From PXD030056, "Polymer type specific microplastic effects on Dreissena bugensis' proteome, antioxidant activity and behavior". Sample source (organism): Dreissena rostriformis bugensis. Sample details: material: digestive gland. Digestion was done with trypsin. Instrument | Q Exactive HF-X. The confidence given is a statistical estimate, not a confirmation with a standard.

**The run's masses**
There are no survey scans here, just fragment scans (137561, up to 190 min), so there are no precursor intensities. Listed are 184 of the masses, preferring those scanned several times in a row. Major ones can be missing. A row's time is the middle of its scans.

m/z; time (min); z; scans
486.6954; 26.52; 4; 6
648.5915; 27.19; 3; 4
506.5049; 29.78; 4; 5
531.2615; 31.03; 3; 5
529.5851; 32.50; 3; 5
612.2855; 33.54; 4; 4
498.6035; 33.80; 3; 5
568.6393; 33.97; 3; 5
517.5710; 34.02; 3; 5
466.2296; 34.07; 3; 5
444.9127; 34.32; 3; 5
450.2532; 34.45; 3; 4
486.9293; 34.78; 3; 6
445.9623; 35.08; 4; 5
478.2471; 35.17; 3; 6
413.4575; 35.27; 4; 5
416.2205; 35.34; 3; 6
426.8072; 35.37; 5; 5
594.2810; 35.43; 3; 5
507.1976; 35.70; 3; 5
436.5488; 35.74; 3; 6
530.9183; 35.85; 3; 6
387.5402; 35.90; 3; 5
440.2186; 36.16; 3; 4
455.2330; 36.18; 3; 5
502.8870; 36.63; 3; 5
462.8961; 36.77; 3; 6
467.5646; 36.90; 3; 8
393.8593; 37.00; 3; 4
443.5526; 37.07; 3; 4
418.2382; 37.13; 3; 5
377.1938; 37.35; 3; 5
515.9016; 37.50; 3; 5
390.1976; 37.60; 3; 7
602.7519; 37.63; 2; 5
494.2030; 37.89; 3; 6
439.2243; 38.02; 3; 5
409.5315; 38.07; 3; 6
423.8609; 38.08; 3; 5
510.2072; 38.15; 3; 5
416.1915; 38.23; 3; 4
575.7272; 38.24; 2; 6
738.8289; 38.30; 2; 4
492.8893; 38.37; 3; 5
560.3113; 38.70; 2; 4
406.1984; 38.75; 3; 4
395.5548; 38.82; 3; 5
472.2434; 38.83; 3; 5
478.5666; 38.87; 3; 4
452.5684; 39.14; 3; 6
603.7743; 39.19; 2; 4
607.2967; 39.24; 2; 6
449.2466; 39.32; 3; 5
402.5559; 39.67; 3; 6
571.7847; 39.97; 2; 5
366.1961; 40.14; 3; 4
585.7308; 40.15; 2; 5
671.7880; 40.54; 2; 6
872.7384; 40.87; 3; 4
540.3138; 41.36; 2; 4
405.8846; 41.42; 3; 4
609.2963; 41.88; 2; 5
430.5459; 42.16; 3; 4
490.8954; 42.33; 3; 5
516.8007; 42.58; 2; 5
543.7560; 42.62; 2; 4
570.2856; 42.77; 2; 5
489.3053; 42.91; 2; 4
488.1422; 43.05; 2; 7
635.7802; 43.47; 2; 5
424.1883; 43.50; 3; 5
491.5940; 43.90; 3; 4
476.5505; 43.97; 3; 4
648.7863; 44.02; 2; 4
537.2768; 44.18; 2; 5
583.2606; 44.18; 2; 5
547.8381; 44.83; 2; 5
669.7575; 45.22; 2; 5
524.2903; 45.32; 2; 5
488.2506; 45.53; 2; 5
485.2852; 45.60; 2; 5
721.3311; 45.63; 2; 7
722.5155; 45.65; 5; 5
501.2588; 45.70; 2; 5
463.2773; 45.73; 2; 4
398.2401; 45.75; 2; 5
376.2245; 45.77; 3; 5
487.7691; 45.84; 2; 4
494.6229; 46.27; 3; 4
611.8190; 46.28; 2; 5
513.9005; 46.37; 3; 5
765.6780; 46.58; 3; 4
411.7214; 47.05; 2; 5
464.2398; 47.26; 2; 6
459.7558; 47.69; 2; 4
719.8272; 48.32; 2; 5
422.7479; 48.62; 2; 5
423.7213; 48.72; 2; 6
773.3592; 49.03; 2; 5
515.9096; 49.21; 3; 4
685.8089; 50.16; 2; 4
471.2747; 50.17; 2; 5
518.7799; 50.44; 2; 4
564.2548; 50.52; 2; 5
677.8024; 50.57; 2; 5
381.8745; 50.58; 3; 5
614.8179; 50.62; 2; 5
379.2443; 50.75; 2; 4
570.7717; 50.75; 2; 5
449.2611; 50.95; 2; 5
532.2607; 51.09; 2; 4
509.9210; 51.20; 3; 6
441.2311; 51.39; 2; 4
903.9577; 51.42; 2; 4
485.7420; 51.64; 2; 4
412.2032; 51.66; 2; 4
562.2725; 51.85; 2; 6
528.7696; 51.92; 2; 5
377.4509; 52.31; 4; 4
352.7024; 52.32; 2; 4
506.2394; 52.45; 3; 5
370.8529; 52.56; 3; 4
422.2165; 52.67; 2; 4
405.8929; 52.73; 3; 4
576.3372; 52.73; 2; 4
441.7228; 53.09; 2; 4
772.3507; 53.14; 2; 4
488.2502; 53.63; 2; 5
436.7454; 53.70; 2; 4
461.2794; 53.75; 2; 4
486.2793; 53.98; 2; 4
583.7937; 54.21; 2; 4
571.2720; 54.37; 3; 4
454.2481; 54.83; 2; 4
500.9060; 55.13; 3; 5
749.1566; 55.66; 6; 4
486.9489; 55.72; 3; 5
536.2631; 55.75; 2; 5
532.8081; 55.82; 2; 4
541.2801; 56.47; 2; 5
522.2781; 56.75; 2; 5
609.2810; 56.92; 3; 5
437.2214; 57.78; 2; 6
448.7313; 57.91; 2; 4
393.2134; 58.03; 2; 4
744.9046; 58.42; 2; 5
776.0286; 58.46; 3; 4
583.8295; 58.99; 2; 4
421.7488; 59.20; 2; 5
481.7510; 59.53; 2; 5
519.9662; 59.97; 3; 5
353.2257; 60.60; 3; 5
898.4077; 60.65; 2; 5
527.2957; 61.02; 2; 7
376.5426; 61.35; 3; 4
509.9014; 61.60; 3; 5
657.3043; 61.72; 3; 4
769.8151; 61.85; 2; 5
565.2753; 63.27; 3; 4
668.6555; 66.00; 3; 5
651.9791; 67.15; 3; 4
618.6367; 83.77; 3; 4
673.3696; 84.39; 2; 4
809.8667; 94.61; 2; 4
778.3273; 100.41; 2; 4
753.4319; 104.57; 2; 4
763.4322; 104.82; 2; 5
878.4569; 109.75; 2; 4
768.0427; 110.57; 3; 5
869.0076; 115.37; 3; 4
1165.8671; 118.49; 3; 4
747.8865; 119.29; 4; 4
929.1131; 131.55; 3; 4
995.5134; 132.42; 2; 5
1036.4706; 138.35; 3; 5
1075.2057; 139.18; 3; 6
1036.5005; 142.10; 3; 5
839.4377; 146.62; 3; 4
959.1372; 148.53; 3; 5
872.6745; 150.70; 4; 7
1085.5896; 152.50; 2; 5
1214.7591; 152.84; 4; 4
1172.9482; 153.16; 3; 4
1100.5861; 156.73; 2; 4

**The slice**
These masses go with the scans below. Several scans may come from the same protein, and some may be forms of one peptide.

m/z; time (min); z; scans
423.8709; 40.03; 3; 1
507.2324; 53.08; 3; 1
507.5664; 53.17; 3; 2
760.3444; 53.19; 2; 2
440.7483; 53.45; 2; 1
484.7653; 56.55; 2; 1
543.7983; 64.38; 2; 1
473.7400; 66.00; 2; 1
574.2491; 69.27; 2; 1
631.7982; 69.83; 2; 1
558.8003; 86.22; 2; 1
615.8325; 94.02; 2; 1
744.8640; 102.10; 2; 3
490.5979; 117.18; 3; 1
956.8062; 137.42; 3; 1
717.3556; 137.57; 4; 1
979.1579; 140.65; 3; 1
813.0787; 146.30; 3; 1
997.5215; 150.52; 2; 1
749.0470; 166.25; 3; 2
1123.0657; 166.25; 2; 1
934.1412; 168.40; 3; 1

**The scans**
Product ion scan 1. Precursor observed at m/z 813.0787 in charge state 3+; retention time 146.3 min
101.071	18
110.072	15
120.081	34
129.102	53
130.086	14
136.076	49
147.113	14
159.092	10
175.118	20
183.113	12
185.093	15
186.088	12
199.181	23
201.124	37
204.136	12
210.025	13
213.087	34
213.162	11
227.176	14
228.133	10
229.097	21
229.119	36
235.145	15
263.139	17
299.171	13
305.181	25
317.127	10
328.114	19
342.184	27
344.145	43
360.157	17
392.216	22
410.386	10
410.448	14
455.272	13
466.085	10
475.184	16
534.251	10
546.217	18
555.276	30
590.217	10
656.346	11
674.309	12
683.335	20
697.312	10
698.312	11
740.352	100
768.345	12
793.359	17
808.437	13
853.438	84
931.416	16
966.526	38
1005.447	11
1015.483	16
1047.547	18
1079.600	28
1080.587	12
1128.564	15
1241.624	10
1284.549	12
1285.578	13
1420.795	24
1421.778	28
Peak identities:
101.071,imm. Q
120.081,imm. F
129.102,y1-H2O+
130.086,y1-NH3+
136.076,imm. Y
147.113,y1+
185.093,DP-CO internal
186.088,GQ internal
199.181,IL-CO internal
201.124,a2+
204.136,y2+
213.087,DP internal
227.176,IL internal
229.119,b2+
299.171,IGQ internal
305.181,y3+
328.114,DDP internal
342.184,PMI internal
344.145,b3+
360.157,PDF internal
392.216,y4+
475.184,DPDF internal
546.217,PDFDA internal
555.276,y5+
674.309,PDFDAK internal
683.335,y6+
740.352,y7+
853.438,y8+
966.526,y9+
1047.547,y19++
1079.600,y10+
1420.795,y13+
Top hit: LDDPDFDAKPMILLIGQYSTGK (near certain)

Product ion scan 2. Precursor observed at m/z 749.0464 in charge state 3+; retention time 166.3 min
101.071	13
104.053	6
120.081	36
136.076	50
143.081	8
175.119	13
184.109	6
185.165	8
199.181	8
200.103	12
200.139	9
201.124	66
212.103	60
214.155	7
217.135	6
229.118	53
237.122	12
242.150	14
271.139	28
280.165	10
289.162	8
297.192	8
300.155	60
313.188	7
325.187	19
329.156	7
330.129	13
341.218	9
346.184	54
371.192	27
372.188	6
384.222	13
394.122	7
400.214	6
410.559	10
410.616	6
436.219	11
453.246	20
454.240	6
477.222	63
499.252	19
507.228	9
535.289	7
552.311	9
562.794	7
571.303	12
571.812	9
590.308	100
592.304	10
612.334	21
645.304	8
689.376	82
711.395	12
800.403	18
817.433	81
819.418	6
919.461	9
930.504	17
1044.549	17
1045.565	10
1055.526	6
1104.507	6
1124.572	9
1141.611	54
Peak identities:
101.071,imm. Q
104.053,imm. M
136.076,imm. Y
143.081,AA internal
175.119,y1+
184.109,PN-CO internal
200.103,AQ internal
201.124,a2+
212.103,PN internal
214.155,QL-CO internal
229.118,b2+
242.150,QL internal
271.139,AAQ internal
289.162,y3+
300.155,b3+
313.188,AQL internal
329.156,y4-NH3+
341.218,QVI internal
346.184,y4+
371.192,b4+
384.222,IAAQ internal
394.122,DDY internal
477.222,y5+
499.252,b5+
590.308,y6+
612.334,b6+
689.376,y7+
800.403,y8-NH3+
817.433,y8+
Top hit: DIAAQLIDDYPNVQVIMGGGR (near certain)

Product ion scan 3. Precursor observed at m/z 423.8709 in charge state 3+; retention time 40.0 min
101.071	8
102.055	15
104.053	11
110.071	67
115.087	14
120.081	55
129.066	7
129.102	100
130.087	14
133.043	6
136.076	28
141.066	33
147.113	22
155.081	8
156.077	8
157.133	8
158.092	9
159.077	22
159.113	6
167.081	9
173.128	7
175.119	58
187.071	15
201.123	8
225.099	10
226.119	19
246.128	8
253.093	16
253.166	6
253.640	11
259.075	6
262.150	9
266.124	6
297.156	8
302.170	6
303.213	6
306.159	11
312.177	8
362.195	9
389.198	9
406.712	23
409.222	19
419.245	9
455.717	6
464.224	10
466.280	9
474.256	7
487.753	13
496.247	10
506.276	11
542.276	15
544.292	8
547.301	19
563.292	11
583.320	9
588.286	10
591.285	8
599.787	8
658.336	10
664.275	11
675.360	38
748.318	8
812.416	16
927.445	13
Peak identities:
101.071,imm. Q
104.053,imm. M
110.071,imm. H
158.092,y1-NH3+
159.077,a2+
175.119,y1+
187.071,b2+
306.159,y2+
406.712,y6++
419.245,y3+
455.717,y7-NH3++
464.224,y7++
542.276,y9++
547.301,y4+
599.787,y10++
658.336,y5-NH3+
675.360,y5+
812.416,y6+
927.445,y7+
Top hit: ADGVDHQQLMR (near certain)

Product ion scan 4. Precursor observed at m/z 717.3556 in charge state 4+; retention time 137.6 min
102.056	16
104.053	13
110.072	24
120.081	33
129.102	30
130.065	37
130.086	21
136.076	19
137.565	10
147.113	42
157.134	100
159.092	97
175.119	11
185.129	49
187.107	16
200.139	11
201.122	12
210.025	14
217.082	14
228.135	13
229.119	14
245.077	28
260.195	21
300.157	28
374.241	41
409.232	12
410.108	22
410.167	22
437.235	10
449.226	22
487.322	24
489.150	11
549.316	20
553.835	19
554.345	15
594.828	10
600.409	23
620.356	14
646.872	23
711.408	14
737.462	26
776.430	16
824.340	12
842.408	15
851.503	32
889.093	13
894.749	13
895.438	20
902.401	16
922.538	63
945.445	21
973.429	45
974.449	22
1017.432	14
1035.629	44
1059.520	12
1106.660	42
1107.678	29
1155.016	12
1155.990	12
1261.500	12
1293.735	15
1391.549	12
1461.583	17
Peak identities:
102.056,imm. E
104.053,imm. M
110.072,imm. H
129.102,y1-H2O+
130.086,y1-NH3+
147.113,y1+
157.134,a2+
159.092,imm. W
185.129,b2+
200.139,IN-CO internal
201.122,LD-CO internal
217.082,DE-CO internal
228.135,IN internal
229.119,LD internal
245.077,DE internal
260.195,y2+
300.157,b3+
374.241,y3+
487.322,y4+
553.835,y10++
600.409,y5+
646.872,y11++
711.408,y12++
737.462,y6+
842.408,b8+
851.503,y7+
894.749,y23+++
922.538,y8+
945.445,a9+
973.429,b9+
1035.629,y9+
1106.660,y10+
Top hit: LADVDRDGMLDEDEWALANHLINIK (near certain)

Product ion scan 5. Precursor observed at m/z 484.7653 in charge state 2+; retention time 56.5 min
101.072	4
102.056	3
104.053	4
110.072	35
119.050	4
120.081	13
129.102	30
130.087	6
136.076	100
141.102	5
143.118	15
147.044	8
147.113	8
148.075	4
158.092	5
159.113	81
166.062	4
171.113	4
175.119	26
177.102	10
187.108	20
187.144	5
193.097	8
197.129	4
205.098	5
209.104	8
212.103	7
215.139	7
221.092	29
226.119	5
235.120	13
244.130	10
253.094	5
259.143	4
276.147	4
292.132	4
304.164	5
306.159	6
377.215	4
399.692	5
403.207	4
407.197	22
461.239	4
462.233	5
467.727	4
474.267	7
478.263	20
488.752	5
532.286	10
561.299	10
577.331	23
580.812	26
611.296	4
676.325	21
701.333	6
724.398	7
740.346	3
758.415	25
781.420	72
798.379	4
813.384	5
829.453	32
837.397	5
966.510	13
Peak identities:
120.081,imm. F
158.092,y1-NH3+
159.113,a2+
175.119,y1+
187.108,b2+
226.119,b3-H2O+
244.130,b3+
259.143,y2-NH3+
304.164,VGF internal
377.215,y3+
461.239,y4-NH3+
478.263,y4+
577.331,y5+
724.398,y6+
781.420,y7+
Top hit: SVGFVTTTR as its M+1 isotope (near certain)

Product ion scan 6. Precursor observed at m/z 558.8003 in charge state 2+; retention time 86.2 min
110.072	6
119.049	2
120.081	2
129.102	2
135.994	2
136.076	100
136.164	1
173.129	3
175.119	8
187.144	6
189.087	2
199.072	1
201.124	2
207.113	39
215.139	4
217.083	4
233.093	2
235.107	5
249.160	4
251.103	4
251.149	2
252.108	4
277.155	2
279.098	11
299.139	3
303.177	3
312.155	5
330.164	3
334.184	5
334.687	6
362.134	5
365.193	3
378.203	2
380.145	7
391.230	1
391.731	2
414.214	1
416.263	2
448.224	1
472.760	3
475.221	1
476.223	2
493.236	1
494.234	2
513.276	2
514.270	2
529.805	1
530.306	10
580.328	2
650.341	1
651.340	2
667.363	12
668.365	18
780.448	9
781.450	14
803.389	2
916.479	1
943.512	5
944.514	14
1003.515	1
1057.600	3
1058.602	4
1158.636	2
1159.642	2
Peak identities: none made
Top hit: not identified

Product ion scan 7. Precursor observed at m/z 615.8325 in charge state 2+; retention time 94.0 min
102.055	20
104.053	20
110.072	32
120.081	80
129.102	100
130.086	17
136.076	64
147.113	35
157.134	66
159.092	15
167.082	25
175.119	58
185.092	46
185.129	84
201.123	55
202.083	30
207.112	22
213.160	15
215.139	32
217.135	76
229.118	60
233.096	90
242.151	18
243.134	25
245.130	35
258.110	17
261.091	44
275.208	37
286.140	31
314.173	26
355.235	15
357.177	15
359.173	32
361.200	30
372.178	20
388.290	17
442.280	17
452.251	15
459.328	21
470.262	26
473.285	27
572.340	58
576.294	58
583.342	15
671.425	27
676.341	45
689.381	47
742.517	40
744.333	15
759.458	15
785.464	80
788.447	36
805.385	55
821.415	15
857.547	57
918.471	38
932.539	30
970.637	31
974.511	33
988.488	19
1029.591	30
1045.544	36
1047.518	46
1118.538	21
Peak identities: none made
Top hit: unassigned

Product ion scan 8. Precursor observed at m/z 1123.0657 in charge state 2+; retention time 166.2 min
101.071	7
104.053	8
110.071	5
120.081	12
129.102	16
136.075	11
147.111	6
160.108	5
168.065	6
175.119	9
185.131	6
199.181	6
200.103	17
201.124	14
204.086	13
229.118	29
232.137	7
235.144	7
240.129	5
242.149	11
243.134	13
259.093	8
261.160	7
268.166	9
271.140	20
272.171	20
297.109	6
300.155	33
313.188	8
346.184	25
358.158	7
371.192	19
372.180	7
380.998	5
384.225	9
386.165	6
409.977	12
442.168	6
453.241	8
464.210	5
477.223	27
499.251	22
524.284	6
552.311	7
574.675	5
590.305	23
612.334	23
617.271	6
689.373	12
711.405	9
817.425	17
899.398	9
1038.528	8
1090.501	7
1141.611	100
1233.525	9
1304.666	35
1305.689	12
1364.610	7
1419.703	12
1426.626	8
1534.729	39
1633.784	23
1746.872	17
Same neutral mass as scan 2, in a different charge state and at about the same time. Recurring here: that scan's b5+, b6+, y1+, y4+, y5+, y6+, y7+ and y8+.
Peak identities:
101.071,imm. Q
104.053,imm. M
136.075,imm. Y
175.119,y1+
201.124,a2+
229.118,b2+
232.137,y2+
271.140,AAQ internal
300.155,b3+
313.188,AQL internal
346.184,y4+
371.192,b4+
384.225,IAAQ internal
477.223,y5+
499.251,b5+
590.305,y6+
612.334,b6+
689.373,y7+
817.425,y8+
1633.784,y15+
1746.872,y16+
Top hit: DIAAQLIDDYPNVQVIMGGGR (near certain)

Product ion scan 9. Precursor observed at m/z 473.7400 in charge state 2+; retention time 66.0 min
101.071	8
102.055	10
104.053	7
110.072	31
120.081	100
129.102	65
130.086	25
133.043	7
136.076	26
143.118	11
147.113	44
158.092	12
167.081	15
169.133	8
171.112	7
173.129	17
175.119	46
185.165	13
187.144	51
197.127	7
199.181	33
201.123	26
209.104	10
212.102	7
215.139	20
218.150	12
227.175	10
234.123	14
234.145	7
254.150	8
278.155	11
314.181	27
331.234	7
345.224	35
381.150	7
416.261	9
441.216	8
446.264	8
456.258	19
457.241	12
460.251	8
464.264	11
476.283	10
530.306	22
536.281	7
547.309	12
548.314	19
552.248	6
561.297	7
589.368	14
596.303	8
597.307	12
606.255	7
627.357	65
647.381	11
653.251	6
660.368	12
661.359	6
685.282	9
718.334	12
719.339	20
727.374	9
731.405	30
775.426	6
Peak identities:
101.071,imm. Q
120.081,imm. F
158.092,y1-NH3+
175.119,y1+
314.181,y5++
416.261,y3+
530.306,y4+
627.357,y5+
Top hit: GDFPNLQR (likely)

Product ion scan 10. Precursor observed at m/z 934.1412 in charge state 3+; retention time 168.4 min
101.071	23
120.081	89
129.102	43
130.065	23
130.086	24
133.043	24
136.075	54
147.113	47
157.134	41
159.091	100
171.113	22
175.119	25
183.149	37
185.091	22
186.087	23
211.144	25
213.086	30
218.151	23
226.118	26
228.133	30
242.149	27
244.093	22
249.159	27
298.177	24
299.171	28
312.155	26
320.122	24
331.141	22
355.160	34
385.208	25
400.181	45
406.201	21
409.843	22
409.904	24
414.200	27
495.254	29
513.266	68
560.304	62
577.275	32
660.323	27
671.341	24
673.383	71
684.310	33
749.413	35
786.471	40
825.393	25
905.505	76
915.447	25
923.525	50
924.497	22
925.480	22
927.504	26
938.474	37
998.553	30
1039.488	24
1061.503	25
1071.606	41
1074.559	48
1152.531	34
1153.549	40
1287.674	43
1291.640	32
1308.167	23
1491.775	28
Peak identities:
101.071,a1+
120.081,imm. F
129.102,y1-H2O+
130.086,y1-NH3+
147.113,y1+
186.087,b2+
218.151,y2+
320.122,GFD internal
385.208,GDVI internal
400.181,b4+
414.200,NEVA internal
495.254,b5-H2O+
513.266,b5+
560.304,y5+
673.383,y6+
786.471,y7+
1071.606,y10+
1287.674,y12+
1291.640,b12-H2O+
1308.167,y24++
1491.775,y14+
Top hit: QGDVIPIENTELGFDTGDLIINEVAK (very likely)

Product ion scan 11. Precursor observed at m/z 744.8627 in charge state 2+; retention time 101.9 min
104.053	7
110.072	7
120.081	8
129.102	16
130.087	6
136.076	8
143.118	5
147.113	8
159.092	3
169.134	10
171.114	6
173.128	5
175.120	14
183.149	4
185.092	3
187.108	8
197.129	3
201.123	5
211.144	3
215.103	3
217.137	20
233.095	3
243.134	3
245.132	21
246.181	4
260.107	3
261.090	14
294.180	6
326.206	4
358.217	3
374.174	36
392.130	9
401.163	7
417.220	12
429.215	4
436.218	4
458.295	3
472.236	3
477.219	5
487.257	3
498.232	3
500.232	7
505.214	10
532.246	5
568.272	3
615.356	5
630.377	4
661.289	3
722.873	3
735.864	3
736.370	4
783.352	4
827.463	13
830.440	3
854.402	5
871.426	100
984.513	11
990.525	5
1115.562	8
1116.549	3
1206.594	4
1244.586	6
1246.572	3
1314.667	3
Peak identities:
104.053,imm. M
175.120,y1+
183.149,IP-CO internal
211.144,IP internal
217.137,a2+
233.095,ME-CO internal
243.134,LE internal
245.132,b2+
261.090,ME internal
374.174,b3+
392.130,MEM internal
417.220,y3+
436.218,y7++
477.219,a4+
505.214,b4+
532.246,y4+
661.289,y5+
735.864,prec-H2O++
736.370,prec-H2O++ isotope
854.402,y7-NH3+
871.426,y7+
984.513,y8+
1115.562,y9+
1244.586,y10+
Top hit: LMEMIPLEDQNR (near certain)

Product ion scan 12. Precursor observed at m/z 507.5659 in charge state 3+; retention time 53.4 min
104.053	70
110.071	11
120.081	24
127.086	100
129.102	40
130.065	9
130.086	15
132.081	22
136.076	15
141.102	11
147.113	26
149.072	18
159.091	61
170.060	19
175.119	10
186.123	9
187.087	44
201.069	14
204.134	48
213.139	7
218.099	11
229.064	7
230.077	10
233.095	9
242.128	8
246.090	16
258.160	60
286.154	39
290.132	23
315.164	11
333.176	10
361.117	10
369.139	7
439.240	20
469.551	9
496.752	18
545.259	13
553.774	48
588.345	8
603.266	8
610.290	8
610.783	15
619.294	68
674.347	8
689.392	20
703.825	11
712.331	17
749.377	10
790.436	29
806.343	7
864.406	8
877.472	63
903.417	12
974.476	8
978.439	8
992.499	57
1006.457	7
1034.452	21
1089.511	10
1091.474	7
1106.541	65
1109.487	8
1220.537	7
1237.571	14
Peak identities:
104.053,imm. M
110.071,imm. H
120.081,imm. F
129.102,y1-H2O+
130.086,y1-NH3+
147.113,y1+
Top hit: MQEQLQDHDFTK as its M+1 isotope (long shot)

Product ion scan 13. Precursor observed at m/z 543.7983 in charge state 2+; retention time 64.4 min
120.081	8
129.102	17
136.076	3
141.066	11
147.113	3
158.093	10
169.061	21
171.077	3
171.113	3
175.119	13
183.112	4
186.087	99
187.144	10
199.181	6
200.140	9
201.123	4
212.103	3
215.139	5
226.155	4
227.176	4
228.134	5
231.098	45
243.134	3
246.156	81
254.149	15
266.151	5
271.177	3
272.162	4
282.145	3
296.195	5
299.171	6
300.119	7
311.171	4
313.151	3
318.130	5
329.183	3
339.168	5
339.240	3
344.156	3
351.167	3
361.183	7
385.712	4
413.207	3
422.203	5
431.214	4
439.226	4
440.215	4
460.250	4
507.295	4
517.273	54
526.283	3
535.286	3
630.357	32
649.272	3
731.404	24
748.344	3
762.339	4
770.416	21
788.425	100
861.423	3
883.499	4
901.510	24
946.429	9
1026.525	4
Peak identities:
158.093,a2+
169.061,b2-NH3+
171.113,IG internal
175.119,y1+
186.087,b2+
187.144,TI-CO internal
200.140,NI-CO internal
215.139,TI internal
228.134,NI internal
246.156,y2+
254.149,IGT-H2O internal
271.177,a3+
272.162,IGT internal
282.145,b3-NH3+
299.171,b3+
329.183,GTIG internal
339.168,b4-NH3+
344.156,y3-NH3+
361.183,y3+
385.712,y8-H2O++
439.226,b5-H2O+
440.215,b5-NH3+
460.250,y4+
517.273,y5+
535.286,prec-NH3++
630.357,y6+
731.404,y7+
770.416,y8-H2O+
788.425,y8+
883.499,y9-H2O+
901.510,y9+
Top hit: ANIGTIGVDAR (near certain)

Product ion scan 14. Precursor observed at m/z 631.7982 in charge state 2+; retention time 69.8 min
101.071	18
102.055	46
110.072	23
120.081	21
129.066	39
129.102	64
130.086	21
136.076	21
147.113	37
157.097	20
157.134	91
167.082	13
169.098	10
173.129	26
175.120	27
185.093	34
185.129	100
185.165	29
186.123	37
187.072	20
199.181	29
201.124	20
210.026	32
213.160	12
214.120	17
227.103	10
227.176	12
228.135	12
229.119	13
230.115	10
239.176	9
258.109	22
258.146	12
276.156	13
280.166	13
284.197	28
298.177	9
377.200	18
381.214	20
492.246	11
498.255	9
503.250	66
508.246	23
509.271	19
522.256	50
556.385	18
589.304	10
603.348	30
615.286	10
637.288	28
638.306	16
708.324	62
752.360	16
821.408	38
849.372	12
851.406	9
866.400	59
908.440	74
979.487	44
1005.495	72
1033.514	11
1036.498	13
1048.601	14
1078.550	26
Peak identities:
101.071,a2+
102.055,imm. E
129.066,b2+
129.102,y1-H2O+
130.086,y1-NH3+
147.113,y1+
230.115,a3+
258.109,b3+
258.146,y2-H2O+
276.156,y2+
280.166,PSL-H2O internal
298.177,PSL internal
377.200,y3+
498.255,PSLAE internal
503.250,y9++
508.246,y4+
637.288,y5+
708.324,y6+
821.408,y7+
908.440,y8+
1005.495,y9+
Top hit: AGEPSLAEMTEK (near certain)

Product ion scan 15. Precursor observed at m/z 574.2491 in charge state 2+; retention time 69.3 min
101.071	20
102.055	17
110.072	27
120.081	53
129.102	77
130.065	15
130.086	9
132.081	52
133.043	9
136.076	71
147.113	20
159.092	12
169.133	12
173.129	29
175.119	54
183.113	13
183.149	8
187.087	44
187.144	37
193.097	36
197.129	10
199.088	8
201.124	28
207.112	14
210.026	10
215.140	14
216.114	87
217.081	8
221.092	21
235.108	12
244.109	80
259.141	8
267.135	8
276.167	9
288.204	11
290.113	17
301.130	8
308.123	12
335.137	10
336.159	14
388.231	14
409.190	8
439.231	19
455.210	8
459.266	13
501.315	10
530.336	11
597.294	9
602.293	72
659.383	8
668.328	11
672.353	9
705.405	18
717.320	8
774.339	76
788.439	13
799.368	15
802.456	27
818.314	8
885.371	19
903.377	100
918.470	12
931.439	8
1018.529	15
Peak identities:
102.055,imm. E
136.076,imm. Y
159.092,imm. W
175.119,y1+
216.114,a2+
244.109,b2+
259.141,y2-NH3+
276.167,y2+
439.231,y3+
602.293,y4+
717.320,y5+
774.339,y6+
885.371,y7-H2O+
903.377,y7+
Top hit: GWEGDYYTR as its M+1 isotope (near certain)

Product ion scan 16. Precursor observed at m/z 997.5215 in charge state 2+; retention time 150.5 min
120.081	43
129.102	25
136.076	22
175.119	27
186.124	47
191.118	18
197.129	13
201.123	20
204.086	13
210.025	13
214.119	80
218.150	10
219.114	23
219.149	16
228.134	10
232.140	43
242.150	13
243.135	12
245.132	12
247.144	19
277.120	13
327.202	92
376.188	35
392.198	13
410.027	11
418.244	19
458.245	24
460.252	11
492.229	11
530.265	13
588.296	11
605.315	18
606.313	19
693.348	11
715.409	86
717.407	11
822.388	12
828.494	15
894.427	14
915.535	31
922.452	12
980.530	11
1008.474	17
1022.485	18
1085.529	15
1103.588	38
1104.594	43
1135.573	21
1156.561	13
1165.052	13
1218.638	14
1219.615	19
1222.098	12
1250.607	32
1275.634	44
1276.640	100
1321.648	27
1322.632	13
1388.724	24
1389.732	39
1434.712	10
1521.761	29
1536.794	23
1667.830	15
Peak identities:
120.081,imm. F
175.119,y1+
186.124,a2+
214.119,b2+
327.202,b3+
392.198,IMF internal
418.244,y4+
458.245,b4+
605.315,b5+
606.313,b5+ isotope
715.409,y7+
828.494,y8+
915.535,y9+
1103.588,y11+
1104.594,y11+ isotope
1275.634,y13+
1276.640,y13+ isotope
1388.724,y14+
1389.732,y14+ isotope
Top hit: NVIMFLGDGMSIPTVTAAR as its M+1 isotope (near certain)

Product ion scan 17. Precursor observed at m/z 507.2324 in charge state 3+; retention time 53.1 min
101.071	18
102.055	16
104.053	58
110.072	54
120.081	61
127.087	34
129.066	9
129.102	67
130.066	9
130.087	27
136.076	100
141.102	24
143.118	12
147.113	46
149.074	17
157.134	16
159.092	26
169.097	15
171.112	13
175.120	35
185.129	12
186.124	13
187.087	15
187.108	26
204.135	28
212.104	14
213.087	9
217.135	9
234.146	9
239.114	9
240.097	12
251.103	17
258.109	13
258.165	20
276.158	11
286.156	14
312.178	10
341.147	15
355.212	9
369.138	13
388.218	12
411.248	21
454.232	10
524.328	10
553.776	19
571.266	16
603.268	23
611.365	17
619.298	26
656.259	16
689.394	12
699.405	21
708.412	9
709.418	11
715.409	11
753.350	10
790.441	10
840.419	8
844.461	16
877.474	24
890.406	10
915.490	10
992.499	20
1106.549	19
Peak identities:
101.071,imm. Q
102.055,imm. E
104.053,imm. M
110.072,imm. H
120.081,imm. F
129.102,y1-H2O+
130.087,y1-NH3+
147.113,y1+
890.406,y7+
Top hit: MQEQLQDHDFTK (toss-up)
Probable second peptide in the scan: QEYDESGPSIVHR [z=3] - y1+ 175.120, b2+ 258.109, y2+ 312.178, y3+ 411.248, y4+ 524.328, y5+ 611.365, y6+ 708.412

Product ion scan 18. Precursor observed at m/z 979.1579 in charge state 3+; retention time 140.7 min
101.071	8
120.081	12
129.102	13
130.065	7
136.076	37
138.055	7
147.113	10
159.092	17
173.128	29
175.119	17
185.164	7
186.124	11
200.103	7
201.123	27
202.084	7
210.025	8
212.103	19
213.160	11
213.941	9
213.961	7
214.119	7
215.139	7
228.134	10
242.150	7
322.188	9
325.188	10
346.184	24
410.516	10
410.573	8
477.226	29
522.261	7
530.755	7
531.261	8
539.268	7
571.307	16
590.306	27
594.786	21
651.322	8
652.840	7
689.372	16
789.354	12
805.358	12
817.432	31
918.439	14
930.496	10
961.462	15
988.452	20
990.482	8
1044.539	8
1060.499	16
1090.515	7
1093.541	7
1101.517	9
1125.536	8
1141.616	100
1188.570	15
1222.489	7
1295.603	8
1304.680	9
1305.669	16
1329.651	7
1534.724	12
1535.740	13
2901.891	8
Peak identities:
101.071,imm. Q
136.076,imm. Y
175.119,y1+
346.184,y4+
477.226,y5+
530.755,b11++
531.261,b11++ isotope
590.306,y6+
594.786,b12++
651.322,b13++
689.372,y7+
805.358,b8+
817.432,y8+
918.439,b9+
1060.499,b11+
1188.570,b12+
Top hit: SVTGGC[Carbamidomethyl]KDIAAQLIDDYPNVQVIMGGGR as its M+1 isotope (very likely)

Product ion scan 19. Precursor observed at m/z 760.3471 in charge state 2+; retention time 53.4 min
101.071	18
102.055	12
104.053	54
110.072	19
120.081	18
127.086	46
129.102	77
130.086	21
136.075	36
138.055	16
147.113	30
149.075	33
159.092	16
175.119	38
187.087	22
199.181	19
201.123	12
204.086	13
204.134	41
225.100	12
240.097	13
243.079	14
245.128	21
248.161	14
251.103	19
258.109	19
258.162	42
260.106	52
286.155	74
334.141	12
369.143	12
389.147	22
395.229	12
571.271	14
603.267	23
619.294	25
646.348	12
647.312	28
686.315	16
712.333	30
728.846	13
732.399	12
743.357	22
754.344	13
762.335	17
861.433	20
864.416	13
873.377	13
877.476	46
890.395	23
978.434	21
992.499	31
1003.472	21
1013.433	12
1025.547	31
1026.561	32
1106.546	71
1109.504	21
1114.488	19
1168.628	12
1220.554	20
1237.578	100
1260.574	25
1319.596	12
Peak identities:
101.071,imm. Q
102.055,imm. E
104.053,imm. M
110.072,imm. H
120.081,imm. F
129.102,y1-H2O+
130.086,y1-NH3+
147.113,y1+
243.079,b2-NH3+
248.161,y2+
260.106,b2+
389.147,b3+
395.229,y3+
647.312,y5+
686.315,y11-NH3++
762.335,y6+
873.377,b7+
890.395,y7+
1003.472,y8+
1260.574,y10+
Top hit: MQEQLQDHDFTK (near certain)

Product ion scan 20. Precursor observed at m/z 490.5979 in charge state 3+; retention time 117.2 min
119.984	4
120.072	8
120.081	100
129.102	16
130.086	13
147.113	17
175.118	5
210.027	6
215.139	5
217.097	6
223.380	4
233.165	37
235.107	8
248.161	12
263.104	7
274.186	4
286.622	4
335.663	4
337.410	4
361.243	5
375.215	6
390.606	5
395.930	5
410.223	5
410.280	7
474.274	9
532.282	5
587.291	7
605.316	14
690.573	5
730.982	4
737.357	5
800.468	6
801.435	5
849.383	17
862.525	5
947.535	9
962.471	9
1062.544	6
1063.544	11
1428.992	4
Peak identities:
120.081,imm. F
129.102,y1-H2O+
130.086,y1-NH3+
147.113,y1+
215.139,LT internal
233.165,a2+
235.107,FD-CO internal
248.161,y2+
263.104,FD internal
361.243,y3+
375.215,FAR internal
474.274,y8++
605.316,y10++
800.468,y7+
947.535,y8+
1062.544,y9+
Top hit: FIFDFARPDLTK (near certain)

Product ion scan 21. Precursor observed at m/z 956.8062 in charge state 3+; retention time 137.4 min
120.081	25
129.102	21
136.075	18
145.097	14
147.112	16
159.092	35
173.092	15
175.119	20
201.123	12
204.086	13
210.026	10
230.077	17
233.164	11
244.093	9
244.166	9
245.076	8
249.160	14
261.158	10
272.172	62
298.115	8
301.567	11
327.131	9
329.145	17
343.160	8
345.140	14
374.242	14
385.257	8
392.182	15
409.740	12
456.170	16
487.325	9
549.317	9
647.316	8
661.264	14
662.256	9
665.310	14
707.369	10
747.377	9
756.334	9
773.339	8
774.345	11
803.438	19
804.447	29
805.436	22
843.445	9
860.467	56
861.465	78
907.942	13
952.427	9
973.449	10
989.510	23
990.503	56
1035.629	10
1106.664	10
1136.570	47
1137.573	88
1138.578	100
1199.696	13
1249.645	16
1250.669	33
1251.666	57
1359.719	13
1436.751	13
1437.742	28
Peak identities:
129.102,y1-H2O+
147.112,y1+
159.092,imm. W
244.166,y4++
374.242,y3+
487.325,y4+
973.449,b9+
1035.629,y9+
1106.664,y10+
Top hit: LADVDRDGMLDEDEWALANHLINIK as its M+2 isotope (likely)

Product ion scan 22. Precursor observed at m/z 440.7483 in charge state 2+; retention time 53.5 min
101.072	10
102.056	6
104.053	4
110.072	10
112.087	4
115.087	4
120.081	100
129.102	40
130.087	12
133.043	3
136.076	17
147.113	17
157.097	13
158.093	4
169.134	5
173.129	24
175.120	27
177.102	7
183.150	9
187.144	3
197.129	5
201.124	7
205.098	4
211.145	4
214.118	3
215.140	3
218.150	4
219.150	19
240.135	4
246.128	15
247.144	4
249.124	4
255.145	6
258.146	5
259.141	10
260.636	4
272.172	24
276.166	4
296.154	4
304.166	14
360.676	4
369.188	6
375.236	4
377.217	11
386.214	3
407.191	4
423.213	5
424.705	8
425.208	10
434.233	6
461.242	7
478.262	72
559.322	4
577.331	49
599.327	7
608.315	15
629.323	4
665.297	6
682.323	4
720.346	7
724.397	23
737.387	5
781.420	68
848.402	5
Peak identities:
112.087,imm. R-NH3
120.081,imm. F
129.102,a2+
157.097,b2+
158.093,y1-NH3+
173.129,VT-CO internal
175.120,y1+
177.102,GF-CO internal
201.124,VT internal
205.098,GF internal
219.150,FV-CO internal
247.144,FV internal
259.141,y2-NH3+
276.166,y2+
304.166,b3+
377.217,y3+
478.262,y4+
559.322,y5-H2O+
577.331,y5+
724.397,y6+
781.420,y7+
Top hit: VGFVTTTR (near certain)

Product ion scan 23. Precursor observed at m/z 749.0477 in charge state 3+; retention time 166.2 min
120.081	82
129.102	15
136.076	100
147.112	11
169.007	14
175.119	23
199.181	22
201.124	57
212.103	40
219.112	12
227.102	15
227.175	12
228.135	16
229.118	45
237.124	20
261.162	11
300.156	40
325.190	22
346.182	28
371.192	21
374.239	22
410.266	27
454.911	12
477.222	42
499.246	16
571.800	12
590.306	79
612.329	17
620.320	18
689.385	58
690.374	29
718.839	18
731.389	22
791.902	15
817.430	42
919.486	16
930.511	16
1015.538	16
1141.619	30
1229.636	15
The same precursor as scan 2 and at about the same time. Shared peaks include scan 2's b5+, b6+, y1+, y4+, y5+, y6+, y7+ and y8+.
Peak identities:
136.076,imm. Y
175.119,y1+
199.181,LI-CO internal
201.124,a2+
212.103,PN internal
227.175,LI internal
228.135,VQ internal
229.118,b2+
300.156,b3+
346.182,y4+
371.192,b4+
477.222,y5+
499.246,b5+
590.306,y6+
612.329,b6+
689.385,y7+
817.430,y8+
Top hit: DIAAQLIDDYPNVQVIMGGGR (near certain)

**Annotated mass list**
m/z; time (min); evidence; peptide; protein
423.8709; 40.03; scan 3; ADGVDHQQLMR; Achaete scute target 1 (A0A9D4KXE8)
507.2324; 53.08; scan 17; MQEQLQDHDFTK (uncertain); Achaete scute target 1 (A0A9D4KXE8), if the peptide is right
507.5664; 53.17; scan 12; MQEQLQDHDFTK as its M+1 isotope (only a guess); Achaete scute target 1 (A0A9D4KXE8), if the peptide is right
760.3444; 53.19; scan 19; MQEQLQDHDFTK; Achaete scute target 1 (A0A9D4KXE8)
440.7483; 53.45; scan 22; VGFVTTTR; Alkaline phosphatase (A0A9D4CUG7)
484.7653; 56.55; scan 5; SVGFVTTTR as its M+1 isotope; Alkaline phosphatase (A0A9D4CUG7)
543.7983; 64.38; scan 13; ANIGTIGVDAR; Alkaline phosphatase (A0A9D4CUG7)
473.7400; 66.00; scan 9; GDFPNLQR (uncertain); Achaete scute target 1 (A0A9D4KXE8), if the peptide is right
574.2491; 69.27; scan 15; GWEGDYYTR as its M+1 isotope; Alkaline phosphatase (A0A9D4CUG7)
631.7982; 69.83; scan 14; AGEPSLAEMTEK; Alkaline phosphatase (A0A9D4CUG7)
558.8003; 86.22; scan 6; unassigned; -
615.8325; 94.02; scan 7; unassigned; -
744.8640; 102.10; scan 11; LMEMIPLEDQNR; Achaete scute target 1 (A0A9D4KXE8)
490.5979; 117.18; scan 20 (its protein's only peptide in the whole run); FIFDFARPDLTK; Uncharacterized protein (A0A9D4HVA9) (rests on one peptide)
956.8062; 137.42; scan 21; LADVDRDGMLDEDEWALANHLINIK as its M+2 isotope (uncertain); Achaete scute target 1 (A0A9D4KXE8), if the peptide is right
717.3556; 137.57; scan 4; LADVDRDGMLDEDEWALANHLINIK; Achaete scute target 1 (A0A9D4KXE8)
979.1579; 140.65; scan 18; SVTGGC[Carbamidomethyl]KDIAAQLIDDYPNVQVIMGGGR as its M+1 isotope; Alkaline phosphatase (A0A9D4CUG7)
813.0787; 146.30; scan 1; LDDPDFDAKPMILLIGQYSTGK; Achaete scute target 1 (A0A9D4KXE8)
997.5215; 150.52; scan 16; NVIMFLGDGMSIPTVTAAR as its M+1 isotope; Alkaline phosphatase (A0A9D4CUG7)
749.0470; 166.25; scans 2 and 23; DIAAQLIDDYPNVQVIMGGGR; Alkaline phosphatase (A0A9D4CUG7)
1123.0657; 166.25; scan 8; DIAAQLIDDYPNVQVIMGGGR; Alkaline phosphatase (A0A9D4CUG7)
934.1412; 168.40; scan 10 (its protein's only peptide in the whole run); QGDVIPIENTELGFDTGDLIINEVAK; RNA transcription, translation and transport factor protein (A0A9D4QW60) (rests on one peptide)

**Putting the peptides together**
- Scans 1, 3, 4, 11 and 19: 5 peptides of Achaete scute target 1 (DPMN_089034, A0A9D4KXE8, Dreissena polymorpha). These scans cover residues 48-69, 219-229, 357-368, 391-402 and 489-513 of its 538 residues. Scans 9, 12, 17 and 21 may belong here too.
- Scans 2, 5, 8, 13, 14, 15, 16, 18, 22 and 23: 8 peptides of Alkaline phosphatase (DPMN_056982, A0A9D4CUG7, Dreissena polymorpha). These scans cover residues 59-77, 129-139, 166-174, 191-227 and 312-323 of its 520 residues.